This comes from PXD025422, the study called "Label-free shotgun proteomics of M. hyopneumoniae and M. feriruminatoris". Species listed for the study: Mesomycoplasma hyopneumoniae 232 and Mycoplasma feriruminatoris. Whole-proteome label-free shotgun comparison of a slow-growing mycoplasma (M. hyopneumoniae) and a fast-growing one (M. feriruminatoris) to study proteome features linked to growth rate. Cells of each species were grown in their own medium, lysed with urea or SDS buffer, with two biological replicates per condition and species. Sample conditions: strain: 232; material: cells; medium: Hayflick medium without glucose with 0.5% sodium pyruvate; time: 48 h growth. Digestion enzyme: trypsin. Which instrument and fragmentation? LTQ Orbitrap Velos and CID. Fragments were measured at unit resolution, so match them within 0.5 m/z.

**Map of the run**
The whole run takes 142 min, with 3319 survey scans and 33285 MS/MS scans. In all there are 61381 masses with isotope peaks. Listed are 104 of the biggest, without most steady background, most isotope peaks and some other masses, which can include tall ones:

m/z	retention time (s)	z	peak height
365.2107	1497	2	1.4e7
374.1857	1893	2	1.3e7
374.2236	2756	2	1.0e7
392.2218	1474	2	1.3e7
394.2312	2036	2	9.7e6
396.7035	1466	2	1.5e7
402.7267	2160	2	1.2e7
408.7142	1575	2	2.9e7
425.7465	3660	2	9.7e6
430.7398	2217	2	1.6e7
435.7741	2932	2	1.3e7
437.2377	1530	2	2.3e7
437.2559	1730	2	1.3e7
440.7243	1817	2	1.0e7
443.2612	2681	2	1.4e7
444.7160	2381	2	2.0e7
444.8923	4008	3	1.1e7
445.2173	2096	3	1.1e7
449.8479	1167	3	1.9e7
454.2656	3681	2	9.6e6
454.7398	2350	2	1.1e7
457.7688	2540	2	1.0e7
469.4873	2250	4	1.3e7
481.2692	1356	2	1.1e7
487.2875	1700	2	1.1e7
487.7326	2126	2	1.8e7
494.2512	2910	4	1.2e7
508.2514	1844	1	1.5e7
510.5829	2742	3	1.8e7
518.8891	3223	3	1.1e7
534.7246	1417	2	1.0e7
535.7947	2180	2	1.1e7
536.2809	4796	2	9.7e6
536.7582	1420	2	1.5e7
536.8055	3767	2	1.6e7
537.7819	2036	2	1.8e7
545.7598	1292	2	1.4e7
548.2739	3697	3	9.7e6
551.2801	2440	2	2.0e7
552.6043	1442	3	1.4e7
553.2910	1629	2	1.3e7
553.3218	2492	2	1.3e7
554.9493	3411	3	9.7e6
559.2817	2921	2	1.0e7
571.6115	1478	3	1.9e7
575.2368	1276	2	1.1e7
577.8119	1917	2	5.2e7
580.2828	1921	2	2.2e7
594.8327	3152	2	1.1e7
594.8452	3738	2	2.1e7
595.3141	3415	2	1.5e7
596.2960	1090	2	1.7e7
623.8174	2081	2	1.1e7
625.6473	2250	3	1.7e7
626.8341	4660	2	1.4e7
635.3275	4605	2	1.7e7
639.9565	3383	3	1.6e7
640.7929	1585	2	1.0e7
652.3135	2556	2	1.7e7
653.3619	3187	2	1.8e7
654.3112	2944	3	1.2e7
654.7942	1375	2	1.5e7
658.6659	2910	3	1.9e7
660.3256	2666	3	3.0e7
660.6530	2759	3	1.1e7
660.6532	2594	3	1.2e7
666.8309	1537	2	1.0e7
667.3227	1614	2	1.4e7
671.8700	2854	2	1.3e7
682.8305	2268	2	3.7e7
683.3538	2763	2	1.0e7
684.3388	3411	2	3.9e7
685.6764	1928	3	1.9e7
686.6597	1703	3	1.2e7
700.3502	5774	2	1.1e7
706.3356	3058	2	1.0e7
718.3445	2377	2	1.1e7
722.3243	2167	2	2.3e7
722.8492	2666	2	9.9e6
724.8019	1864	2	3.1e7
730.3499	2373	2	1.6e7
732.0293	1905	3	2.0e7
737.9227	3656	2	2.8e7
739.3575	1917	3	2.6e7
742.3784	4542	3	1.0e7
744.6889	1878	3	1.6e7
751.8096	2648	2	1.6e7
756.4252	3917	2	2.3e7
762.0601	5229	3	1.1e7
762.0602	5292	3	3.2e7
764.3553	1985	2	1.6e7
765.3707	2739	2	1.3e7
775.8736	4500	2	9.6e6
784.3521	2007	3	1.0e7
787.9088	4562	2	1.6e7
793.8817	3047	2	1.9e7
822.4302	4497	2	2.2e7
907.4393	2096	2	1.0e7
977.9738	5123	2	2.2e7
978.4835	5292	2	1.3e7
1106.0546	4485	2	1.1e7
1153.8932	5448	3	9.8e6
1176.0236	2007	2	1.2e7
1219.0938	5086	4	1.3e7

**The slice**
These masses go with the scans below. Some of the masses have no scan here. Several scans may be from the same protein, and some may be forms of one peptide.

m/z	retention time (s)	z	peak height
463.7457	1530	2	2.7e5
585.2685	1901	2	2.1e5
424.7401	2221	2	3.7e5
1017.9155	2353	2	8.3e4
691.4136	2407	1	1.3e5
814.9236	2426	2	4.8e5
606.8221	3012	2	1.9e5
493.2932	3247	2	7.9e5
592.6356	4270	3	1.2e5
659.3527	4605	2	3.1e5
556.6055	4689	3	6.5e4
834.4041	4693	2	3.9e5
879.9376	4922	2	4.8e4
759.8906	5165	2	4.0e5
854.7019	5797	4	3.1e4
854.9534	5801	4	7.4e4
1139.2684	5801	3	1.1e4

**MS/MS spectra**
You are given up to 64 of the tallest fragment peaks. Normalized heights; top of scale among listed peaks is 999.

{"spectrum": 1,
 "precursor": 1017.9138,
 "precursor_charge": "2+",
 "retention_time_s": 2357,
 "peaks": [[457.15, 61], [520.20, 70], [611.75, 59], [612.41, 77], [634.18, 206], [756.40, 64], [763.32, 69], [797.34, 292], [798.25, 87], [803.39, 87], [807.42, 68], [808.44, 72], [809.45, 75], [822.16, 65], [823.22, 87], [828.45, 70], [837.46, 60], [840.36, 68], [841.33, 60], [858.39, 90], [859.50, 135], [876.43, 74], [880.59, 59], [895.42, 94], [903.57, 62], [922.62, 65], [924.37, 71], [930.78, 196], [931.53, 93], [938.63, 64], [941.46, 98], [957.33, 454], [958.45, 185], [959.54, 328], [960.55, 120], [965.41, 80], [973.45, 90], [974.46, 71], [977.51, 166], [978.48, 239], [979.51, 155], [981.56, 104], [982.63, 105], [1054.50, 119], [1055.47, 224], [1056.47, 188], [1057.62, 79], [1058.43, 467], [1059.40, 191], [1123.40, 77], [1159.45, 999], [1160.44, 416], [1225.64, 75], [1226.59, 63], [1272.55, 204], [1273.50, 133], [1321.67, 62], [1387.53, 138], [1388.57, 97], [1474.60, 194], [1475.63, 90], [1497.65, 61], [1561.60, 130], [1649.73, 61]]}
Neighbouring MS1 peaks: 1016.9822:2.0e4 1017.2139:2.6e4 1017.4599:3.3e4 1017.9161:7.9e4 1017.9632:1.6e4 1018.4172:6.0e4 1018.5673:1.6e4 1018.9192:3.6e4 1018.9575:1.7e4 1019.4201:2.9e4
Marked peaks: 520.20 y4 | 634.18 y5 +N | 797.34 y6 +Y | 957.33 y7 +C[Carbamidomethyl] | 1058.43 y8 +T | 1159.45 y9 +T | 1272.55 y10 +I | 1387.53 y11 +D | 1474.60 y12 +S | 1561.60 y13 +S | 763.32 b9 | 876.43 b10 +I | 977.51 b11 +T | 457.15 b6-NH3 | 858.39 b10-H2O | 959.54 b11-H2O | 1497.65 b15-H2O | 798.25 y6 isotope | 958.45 y7 isotope | 960.55 b11-H2O isotope | 1059.40 y8 isotope | 1160.44 y9 isotope | 1273.50 y10 isotope | 1388.57 y11 isotope | 1475.63 y12 isotope
Best match: GSGANSSSDITTC[Carbamidomethyl]YNC[Carbamidomethyl]QGR
Est. probability: 0.99

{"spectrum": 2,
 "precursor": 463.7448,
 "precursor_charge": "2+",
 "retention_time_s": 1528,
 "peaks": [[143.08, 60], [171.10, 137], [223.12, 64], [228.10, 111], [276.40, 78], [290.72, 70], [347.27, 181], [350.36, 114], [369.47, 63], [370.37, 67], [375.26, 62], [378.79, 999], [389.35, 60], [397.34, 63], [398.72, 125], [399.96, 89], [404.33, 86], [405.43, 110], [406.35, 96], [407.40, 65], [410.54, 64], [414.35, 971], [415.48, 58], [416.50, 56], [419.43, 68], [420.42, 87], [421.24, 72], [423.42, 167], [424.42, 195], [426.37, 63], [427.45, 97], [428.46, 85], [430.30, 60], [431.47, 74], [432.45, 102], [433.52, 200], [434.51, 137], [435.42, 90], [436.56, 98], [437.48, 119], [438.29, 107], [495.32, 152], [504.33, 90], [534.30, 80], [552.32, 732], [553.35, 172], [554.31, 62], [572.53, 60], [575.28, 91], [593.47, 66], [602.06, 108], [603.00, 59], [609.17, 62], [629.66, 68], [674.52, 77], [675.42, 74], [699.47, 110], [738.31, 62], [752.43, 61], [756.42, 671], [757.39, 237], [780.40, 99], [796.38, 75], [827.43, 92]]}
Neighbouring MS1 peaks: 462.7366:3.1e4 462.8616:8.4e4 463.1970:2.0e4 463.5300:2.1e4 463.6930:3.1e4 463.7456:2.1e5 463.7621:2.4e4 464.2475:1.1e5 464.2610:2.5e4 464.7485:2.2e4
Marked peaks: 438.29 y4 | 495.32 y5 +G | 552.32 y6 +G | 699.47 y7 +F | 350.36 y7++ | 756.42 y8 +G | 378.79 y8++ | 827.43 y9 +A | 414.35 y9++ | 171.10 b2 +VA | 228.10 b3 +G | 375.26 b4 +F | 780.40 b9 | 534.30 y6-H2O | 143.08 a2 | 347.27 a4 | 752.43 a9 | 553.35 y6 isotope | 757.39 y8 isotope
Best match: VAGFGGPGHK
Est. probability: 0.95

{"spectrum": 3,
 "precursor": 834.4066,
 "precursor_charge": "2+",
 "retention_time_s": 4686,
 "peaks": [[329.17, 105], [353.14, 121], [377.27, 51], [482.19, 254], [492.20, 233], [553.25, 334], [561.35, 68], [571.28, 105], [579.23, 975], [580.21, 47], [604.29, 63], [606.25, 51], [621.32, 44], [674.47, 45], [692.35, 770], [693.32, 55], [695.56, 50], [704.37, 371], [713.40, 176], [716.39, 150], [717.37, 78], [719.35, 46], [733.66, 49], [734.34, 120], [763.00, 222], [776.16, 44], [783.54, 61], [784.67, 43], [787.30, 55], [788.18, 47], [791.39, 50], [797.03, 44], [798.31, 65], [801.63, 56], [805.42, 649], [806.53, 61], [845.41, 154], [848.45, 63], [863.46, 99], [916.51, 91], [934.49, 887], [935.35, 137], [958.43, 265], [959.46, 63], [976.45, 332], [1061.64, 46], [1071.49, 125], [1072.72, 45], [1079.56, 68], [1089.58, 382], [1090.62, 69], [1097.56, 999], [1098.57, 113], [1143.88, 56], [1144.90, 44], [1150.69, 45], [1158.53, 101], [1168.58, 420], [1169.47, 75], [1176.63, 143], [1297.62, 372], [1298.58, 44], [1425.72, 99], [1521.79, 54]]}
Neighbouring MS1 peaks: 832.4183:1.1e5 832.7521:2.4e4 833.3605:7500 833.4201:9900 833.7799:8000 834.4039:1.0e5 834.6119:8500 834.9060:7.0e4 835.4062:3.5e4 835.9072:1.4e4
Marked peaks: 377.27 y3 +ETK | 492.20 y4 +D | 579.23 y5 +S | 692.35 y6 +L | 805.42 y7 +I | 934.49 y8 +E | 1097.56 y9 +Y | 1168.58 y10 +A | 1297.62 y11 +E | 1425.72 y12 +Q | 713.40 y12++ | 571.28 b5 | 734.34 b6 +Y | 863.46 b7 +E | 976.45 b8 +I | 1089.58 b9 +L | 1176.63 b10 +S | 561.35 y5-H2O | 674.47 y6-H2O | 916.51 y8-H2O | 1079.56 y9-H2O | 1150.69 y10-H2O | 704.37 y12-H2O++ | 353.14 b3-H2O | 482.19 b4-H2O | 553.25 b5-H2O | 716.39 b6-H2O | 845.41 b7-H2O | 958.43 b8-H2O | 1071.49 b9-H2O | 1158.53 b10-H2O | 1061.64 a9 | 580.21 y5 isotope | 693.32 y6 isotope | 806.53 y7 isotope | 935.35 y8 isotope | 1090.62 b9 isotope | 1098.57 y9 isotope | 1169.47 y10 isotope | 1298.58 y11 isotope
Best match: EIQEAYEILSDETK
Est. probability: 0.99

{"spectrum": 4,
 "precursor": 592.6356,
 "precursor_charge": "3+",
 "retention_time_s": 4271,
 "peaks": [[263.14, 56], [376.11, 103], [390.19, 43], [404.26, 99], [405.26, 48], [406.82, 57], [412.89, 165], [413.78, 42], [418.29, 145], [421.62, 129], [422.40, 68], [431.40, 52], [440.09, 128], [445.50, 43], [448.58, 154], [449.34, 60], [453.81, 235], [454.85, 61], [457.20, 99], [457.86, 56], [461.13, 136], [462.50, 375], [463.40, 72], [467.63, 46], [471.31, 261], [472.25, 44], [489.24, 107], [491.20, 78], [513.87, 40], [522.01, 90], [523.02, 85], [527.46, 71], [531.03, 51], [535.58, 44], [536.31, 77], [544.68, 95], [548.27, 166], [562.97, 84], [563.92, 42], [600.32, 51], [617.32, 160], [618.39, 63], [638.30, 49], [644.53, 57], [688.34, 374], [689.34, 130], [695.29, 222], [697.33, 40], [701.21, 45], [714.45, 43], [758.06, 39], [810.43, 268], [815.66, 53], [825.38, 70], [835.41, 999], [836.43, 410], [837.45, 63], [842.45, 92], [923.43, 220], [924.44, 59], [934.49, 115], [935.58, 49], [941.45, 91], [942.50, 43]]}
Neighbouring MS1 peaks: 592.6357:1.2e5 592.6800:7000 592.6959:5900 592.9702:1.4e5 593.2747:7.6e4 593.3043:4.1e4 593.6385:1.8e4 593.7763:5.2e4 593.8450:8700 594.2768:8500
Marked peaks: 376.11 y3 +NDK | 489.24 y4 +I | 617.32 y5 +Q | 688.34 y6 +A | 835.41 y7 +F | 418.29 y7++ | 934.49 y8 +V | 714.45 b6 | 842.45 b7 +Q | 421.62 b7++ | 941.45 b8 +V | 544.68 b9++ +F | 758.06 b13++ | 697.33 b6-NH3 | 825.38 b7-NH3 | 412.89 b7-H2O++ | 923.43 b8-H2O | 462.50 b8-H2O++ | 471.31 b8++ or y4-H2O | 618.39 y5 isotope | 689.34 y6 isotope | 836.43 y7 isotope | 935.58 y8 isotope | 942.50 b8 isotope
Best match: QKDDLNQVFAQINDK
Est. probability: 0.99

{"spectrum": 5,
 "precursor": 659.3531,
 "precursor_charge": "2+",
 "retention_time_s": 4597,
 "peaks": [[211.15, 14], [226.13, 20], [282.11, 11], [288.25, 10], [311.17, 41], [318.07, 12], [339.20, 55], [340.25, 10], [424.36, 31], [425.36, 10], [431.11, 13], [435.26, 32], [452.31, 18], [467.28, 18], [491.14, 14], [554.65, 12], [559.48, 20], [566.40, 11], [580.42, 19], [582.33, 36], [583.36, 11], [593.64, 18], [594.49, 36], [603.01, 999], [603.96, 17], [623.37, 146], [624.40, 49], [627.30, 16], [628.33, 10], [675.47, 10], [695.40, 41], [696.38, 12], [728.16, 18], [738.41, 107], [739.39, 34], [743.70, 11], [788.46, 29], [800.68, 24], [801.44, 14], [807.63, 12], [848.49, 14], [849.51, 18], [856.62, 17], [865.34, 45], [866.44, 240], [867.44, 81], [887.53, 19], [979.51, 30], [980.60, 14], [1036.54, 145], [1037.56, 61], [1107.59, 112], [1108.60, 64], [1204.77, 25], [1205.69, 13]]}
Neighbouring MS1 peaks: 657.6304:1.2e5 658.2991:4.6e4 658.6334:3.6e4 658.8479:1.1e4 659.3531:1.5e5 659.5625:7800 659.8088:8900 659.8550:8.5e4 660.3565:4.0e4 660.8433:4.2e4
Marked peaks: 288.25 y2 +IR | 435.26 y3 +F | 623.37 y5 +GM | 738.41 y6 +D | 866.44 y7 +Q | 979.51 y8 +I | 1036.54 y9 +G | 1107.59 y10 +A | 1204.77 y11 +P | 603.01 y11++ | 339.20 b4 | 580.42 b6 +IQ | 695.40 b7 +D | 865.34 b9-H2O | 311.17 a4 | 424.36 a5 | 624.40 y5 isotope | 696.38 b7 isotope | 739.39 y6 isotope | 867.44 y7 isotope | 980.60 y8 isotope | 1037.56 y9 isotope | 1108.60 y10 isotope | 1205.69 y11 isotope
Best match: IPAGIQDGMFIR
Est. probability: 0.99

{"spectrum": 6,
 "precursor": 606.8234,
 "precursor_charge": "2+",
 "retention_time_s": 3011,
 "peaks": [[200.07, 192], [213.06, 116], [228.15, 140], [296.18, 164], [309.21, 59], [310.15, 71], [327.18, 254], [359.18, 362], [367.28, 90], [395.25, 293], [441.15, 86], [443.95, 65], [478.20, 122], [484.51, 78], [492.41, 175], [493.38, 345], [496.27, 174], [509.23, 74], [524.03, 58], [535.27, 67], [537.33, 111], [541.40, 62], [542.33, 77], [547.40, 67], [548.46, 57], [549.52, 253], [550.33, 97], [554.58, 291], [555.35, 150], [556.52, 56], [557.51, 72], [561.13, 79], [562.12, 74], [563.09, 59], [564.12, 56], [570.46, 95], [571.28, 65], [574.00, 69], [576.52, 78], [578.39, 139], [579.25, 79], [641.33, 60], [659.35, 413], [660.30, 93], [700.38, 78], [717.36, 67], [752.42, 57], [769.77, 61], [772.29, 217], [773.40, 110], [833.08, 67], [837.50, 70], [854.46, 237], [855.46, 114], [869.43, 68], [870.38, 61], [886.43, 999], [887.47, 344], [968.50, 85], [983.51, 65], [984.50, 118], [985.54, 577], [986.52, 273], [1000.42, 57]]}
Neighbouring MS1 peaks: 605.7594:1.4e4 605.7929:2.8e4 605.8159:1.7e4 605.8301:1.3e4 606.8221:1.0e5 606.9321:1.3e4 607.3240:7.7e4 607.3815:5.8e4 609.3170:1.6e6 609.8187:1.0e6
Marked peaks: 359.18 y3 +PDK | 496.27 y4 +H | 659.35 y5 +Y | 772.29 y6 +I | 886.43 y7 +N | 985.54 y8 +V | 493.38 y8++ | 228.15 b2 +NL | 327.18 b3 +V | 441.15 b4 +N | 717.36 b6 +IY | 854.46 b7 +H | 478.20 y4-H2O | 641.33 y5-H2O | 869.43 y7-NH3 | 968.50 y8-NH3 | 309.21 b3-H2O | 310.15 b3-NH3 | 537.33 b5-NH3 | 700.38 b6-NH3 | 837.50 b7-NH3 | 200.07 a2 | 660.30 y5 isotope | 773.40 y6 isotope | 855.46 b7 isotope | 887.47 y7 isotope | 986.52 y8 isotope
Best match: NLVNIYHPDK
Est. probability: 0.99

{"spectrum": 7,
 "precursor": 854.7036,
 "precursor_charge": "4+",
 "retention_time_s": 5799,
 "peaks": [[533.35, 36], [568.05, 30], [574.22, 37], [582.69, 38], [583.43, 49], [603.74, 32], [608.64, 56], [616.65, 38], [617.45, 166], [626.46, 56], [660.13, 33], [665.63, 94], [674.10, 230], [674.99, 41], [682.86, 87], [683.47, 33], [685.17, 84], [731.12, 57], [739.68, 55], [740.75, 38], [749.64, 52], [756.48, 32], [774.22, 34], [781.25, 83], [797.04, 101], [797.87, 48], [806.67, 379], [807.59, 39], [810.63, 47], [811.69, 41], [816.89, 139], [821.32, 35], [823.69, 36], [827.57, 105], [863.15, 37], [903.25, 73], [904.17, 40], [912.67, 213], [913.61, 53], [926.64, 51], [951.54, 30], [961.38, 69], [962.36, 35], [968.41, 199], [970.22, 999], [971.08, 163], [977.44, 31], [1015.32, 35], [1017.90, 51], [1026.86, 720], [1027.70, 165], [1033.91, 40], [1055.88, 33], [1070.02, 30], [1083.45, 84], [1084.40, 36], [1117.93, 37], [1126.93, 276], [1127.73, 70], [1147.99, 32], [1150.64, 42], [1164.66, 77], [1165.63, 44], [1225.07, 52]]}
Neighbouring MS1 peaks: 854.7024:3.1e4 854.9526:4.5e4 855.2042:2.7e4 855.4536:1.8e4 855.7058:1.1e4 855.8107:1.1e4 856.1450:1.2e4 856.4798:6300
Marked peaks: 827.57 y8 | 926.64 y9 +V | 806.67 y15++ | 863.15 y16++ +I | 912.67 y17++ +V | 970.22 y18++ +D | 1026.86 y19++ +I | 1083.45 y20++ +I | 1126.93 y21++ +S | 816.89 y23+++ +PV | 968.41 b9 | 1164.66 b11 +PV | 682.86 b13++ +SI | 797.04 b15++ +ID | 1165.63 b11 isotope
Best match: SGNDIHVNMPVSIIDVINQNTVEVPSPTGLKK
Est. probability: 0.99

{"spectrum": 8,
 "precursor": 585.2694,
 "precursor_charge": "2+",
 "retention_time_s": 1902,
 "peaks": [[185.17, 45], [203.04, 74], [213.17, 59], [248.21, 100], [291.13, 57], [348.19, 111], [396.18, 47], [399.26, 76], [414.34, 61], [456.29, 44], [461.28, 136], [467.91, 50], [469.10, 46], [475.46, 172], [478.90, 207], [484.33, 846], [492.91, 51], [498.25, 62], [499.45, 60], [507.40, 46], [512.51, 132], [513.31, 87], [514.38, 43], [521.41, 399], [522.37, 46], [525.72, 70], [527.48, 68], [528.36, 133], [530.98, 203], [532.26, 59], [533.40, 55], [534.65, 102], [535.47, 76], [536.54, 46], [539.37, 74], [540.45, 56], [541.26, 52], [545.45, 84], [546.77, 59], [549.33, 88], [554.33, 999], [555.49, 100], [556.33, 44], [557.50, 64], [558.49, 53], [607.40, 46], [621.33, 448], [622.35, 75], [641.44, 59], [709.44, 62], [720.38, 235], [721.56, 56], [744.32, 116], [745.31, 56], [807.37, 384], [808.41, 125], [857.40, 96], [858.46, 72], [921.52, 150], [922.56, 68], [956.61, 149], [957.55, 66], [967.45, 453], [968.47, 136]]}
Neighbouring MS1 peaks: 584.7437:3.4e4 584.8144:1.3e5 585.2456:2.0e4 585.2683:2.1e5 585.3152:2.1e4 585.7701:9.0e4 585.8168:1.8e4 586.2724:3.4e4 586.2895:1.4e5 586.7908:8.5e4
Marked peaks: 291.13 y3 +SGK | 348.19 y4 +G | 461.28 y5 +L | 621.33 y6 +C[Carbamidomethyl] | 720.38 y7 +V | 807.37 y8 +S | 967.45 y9 +C[Carbamidomethyl] | 484.33 y9++ | 203.04 b2 +TT | 549.33 b5 +C[Carbamidomethyl]SV | 475.46 y9-H2O++ | 185.17 b2-H2O | 622.35 y6 isotope | 721.56 y7 isotope | 808.41 y8 isotope | 968.47 y9 isotope
Best match: TTC[Carbamidomethyl]SVC[Carbamidomethyl]LGSGK
Est. probability: 0.99

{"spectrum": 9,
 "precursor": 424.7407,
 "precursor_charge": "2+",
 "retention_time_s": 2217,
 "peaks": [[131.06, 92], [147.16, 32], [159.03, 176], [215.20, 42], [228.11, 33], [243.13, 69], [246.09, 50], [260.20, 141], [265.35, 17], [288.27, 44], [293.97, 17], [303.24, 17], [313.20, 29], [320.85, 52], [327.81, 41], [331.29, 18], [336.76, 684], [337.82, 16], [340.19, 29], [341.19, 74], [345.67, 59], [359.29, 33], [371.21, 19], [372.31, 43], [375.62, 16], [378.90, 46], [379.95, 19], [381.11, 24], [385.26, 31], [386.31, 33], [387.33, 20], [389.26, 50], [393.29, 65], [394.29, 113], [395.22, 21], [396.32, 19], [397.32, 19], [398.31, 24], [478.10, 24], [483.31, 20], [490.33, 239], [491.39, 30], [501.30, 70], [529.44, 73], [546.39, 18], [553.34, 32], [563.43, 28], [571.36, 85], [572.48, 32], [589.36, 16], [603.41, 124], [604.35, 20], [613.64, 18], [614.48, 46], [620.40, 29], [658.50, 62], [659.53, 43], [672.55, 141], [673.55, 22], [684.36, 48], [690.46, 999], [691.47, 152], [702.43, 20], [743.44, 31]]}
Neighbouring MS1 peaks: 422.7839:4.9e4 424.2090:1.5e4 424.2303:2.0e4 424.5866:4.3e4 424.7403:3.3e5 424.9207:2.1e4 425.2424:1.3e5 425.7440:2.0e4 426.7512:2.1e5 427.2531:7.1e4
Marked peaks: 147.16 y1 +K | 260.20 y2 +I | 389.26 y3 +E | 490.33 y4 +T | 603.41 y5 +L | 690.46 y6 +S | 159.03 b2 +SA | 246.09 b3 +S | 359.29 b4 +L | 702.43 b7 +TEI | 336.76 y6-H2O++ | 743.44 y7-H2O | 228.11 b3-H2O | 341.19 b4-H2O | 571.36 b6-H2O | 684.36 b7-H2O | 131.06 a2 | 491.39 y4 isotope | 572.48 b6-H2O isotope | 604.35 y5 isotope | 691.47 y6 isotope
Best match: SASLTEIK
Est. probability: 0.99

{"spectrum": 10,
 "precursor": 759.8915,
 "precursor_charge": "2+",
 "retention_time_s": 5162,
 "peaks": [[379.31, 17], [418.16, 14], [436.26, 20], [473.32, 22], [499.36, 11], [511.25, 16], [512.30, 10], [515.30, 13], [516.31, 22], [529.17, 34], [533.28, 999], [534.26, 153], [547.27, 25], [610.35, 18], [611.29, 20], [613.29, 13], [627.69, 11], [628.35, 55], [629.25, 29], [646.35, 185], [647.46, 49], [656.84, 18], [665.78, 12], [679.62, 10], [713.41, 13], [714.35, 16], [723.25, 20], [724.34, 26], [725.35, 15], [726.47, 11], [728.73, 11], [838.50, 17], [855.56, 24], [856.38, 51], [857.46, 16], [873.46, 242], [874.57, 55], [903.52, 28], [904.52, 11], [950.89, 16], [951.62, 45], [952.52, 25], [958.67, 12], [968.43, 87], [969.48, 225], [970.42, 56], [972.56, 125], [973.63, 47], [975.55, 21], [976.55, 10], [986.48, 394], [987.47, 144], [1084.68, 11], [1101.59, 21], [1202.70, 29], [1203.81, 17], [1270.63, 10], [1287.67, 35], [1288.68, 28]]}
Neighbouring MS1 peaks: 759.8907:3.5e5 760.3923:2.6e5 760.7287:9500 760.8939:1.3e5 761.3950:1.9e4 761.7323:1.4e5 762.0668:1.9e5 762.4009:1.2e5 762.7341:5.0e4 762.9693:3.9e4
Marked peaks: 436.26 y4 | 533.28 y5 +P | 972.56 y9 | 1101.59 y10 +E | 1202.70 y11 +T | 547.27 b5 | 986.48 b9 | 1287.67 b12 +PGF | 516.31 y5-NH3 | 529.17 b5-H2O | 856.38 b8-NH3 | 968.43 b9-H2O | 969.48 b9-NH3 | 646.35 y6 or b6 | 873.46 y8 or b8 | 534.26 y5 isotope | 857.46 b8-NH3 isotope | 970.42 b9-NH3 isotope | 973.63 y9 isotope | 987.47 b9 isotope | 1203.81 y11 isotope | 1288.68 b12 isotope
Best match: GMQTEVLNIPGFGR
Est. probability: 0.99

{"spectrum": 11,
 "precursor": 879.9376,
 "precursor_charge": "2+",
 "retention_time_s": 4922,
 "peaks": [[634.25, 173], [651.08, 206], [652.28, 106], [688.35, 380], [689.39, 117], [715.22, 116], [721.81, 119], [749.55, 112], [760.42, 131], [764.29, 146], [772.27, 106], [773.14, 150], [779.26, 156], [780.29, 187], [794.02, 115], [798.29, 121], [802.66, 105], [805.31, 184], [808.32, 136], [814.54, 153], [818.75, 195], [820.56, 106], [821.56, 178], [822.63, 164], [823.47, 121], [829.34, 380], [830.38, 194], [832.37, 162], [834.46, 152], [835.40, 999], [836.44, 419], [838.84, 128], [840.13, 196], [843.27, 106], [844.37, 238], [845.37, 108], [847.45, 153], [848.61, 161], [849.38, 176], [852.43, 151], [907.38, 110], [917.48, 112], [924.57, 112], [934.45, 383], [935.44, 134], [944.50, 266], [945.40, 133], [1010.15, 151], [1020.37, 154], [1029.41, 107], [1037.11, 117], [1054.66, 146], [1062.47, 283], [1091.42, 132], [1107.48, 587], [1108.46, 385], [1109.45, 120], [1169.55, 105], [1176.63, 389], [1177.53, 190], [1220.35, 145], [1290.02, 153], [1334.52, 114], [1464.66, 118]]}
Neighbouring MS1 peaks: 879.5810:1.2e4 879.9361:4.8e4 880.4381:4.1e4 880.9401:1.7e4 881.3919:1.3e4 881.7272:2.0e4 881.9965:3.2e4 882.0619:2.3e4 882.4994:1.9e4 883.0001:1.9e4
Against scan 4, the neutral mass is about 17.02 Da lighter. Shared peaks include that scan's y6, y7 and y8.
Marked peaks: 688.35 y6 | 835.40 y7 +F | 934.45 y8 +V | 1062.47 y9 +Q | 1176.63 y10 +N | 760.42 y13++ +DDL | 917.48 y8-NH3 | 808.32 b7-NH3 | 907.38 b8-NH3 | 689.39 y6 isotope | 836.44 y7 isotope | 935.44 y8 isotope | 1177.53 y10 isotope
Best match: [Gln->pyro-Glu]-QKDDLNQVFAQINDK
Est. probability: 0.99

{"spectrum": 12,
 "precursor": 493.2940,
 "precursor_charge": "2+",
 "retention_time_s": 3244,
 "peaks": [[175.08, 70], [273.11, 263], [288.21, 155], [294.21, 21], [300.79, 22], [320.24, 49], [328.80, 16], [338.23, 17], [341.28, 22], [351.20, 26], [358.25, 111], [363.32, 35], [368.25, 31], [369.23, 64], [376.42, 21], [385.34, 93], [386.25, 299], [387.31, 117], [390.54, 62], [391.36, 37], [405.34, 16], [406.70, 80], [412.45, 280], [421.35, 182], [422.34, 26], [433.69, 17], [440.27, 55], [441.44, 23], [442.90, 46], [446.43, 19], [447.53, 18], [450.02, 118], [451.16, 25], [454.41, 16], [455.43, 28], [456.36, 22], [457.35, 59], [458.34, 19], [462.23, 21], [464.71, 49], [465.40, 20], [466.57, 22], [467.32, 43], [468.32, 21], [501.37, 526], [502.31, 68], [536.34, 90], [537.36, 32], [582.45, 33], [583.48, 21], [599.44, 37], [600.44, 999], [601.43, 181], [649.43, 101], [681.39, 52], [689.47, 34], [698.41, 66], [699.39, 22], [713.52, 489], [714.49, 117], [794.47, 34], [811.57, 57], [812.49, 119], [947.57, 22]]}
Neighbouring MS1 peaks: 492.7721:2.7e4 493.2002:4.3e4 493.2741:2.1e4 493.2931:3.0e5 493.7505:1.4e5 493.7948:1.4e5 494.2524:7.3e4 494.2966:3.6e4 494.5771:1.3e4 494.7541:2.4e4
Marked peaks: 175.08 y1 +R | 288.21 y2 +L | 387.31 y3 +V | 501.37 y4 +N | 600.44 y5 +V | 300.79 y5++ | 713.52 y6 +I | 421.35 y7++ +Q | 450.02 y8++ +G | 273.11 b3 +SGQ | 386.25 b4 +I | 599.44 b6 +VN | 698.41 b7 +V | 811.57 b8 +L | 368.25 b4-H2O | 467.32 b5-H2O | 681.39 b7-NH3 | 794.47 b8-NH3 | 358.25 a4 | 457.35 a5 | 502.31 y4 isotope | 601.43 y5 isotope | 699.39 b7 isotope | 714.49 y6 isotope
Best match: SGQIVNVLR
Est. probability: 0.99

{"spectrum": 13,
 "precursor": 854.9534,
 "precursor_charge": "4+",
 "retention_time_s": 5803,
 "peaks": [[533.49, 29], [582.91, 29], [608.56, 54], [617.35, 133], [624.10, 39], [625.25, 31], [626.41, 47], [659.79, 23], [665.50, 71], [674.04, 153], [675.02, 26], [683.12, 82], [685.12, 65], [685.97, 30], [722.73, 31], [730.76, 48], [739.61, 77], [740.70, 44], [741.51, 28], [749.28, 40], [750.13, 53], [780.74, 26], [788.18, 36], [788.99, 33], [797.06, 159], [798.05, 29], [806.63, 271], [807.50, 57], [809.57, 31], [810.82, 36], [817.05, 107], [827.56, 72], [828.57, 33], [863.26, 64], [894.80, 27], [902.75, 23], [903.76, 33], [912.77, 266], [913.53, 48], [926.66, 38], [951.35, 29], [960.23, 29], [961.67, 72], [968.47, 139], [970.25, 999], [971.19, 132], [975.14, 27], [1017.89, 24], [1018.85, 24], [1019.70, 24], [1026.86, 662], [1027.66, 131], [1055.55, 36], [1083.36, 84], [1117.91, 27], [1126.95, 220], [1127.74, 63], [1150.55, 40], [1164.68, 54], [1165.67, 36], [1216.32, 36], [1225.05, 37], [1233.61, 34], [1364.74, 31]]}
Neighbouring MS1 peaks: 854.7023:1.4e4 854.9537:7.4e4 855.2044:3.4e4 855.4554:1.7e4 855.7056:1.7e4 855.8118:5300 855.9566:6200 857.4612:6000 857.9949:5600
Marked peaks: 827.56 y8 | 926.66 y9 +V | 1055.55 y10 +E | 806.63 y15++ | 863.26 y16++ +I | 912.77 y17++ +V | 970.25 y18++ +D | 1026.86 y19++ +I | 1083.36 y20++ +I | 1126.95 y21++ +S | 817.05 y23+++ +PV | 968.47 b9 | 1164.68 b11 +PV | 1364.74 b13 +SI | 683.12 b13++ | 797.06 b15++ +ID | 960.23 b18++ +VIN | 1233.61 b12-H2O | 617.35 b12-H2O++ | 674.04 b13-H2O++ | 828.57 y8 isotope | 1165.67 b11 isotope
Best match: SGNDIHVNMPVSIIDVINQNTVEVPSPTGLKK selected as M+1
Est. probability: 0.60
Close rivals: SGNDIHVNMPVSIIDVIN[Deamidated]QNTVEVPSPTGLKK, probability 0.15; SGNDIHVNMPVSIIDVINQN[Deamidated]TVEVPSPTGLKK, probability 0.15

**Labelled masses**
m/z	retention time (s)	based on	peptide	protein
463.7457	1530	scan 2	VAGFGGPGHK	dnaJ
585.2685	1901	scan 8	TTC[Carbamidomethyl]SVC[Carbamidomethyl]LGSGK	dnaJ
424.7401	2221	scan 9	SASLTEIK	dnaJ
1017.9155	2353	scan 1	GSGANSSSDITTC[Carbamidomethyl]YNC[Carbamidomethyl]QGR	dnaJ
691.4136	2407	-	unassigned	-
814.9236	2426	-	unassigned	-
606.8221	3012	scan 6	NLVNIYHPDK	dnaJ
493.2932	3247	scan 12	SGQIVNVLR	dnaJ
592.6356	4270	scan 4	QKDDLNQVFAQINDK	dnaJ
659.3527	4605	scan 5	IPAGIQDGMFIR	dnaJ
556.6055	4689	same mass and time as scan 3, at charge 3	EIQEAYEILSDETK	dnaJ
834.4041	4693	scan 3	EIQEAYEILSDETK	dnaJ
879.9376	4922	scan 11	[Gln->pyro-Glu]-QKDDLNQVFAQINDK	dnaJ
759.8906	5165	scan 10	GMQTEVLNIPGFGR	dnaJ
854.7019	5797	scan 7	SGNDIHVNMPVSIIDVINQNTVEVPSPTGLKK	dnaJ
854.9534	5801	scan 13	SGNDIHVNMPVSIIDVINQNTVEVPSPTGLKK selected as M+1 (uncertain)	dnaJ
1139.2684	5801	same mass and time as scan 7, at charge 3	SGNDIHVNMPVSIIDVINQNTVEVPSPTGLKK	dnaJ

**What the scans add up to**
- Scans 1, 2, 3, 4, 5, 6, 7, 8, 9, 10, 11, 12 and 13: 11 peptides of Chaperone protein DnaJ (dnaJ, Q601X8, Mesomycoplasma hyopneumoniae). These scans cover residues 15-22, 27-36, 54-67, 157-189, 194-204, 229-250, 272-303, 312-320 and 350-364 of its 368 residues.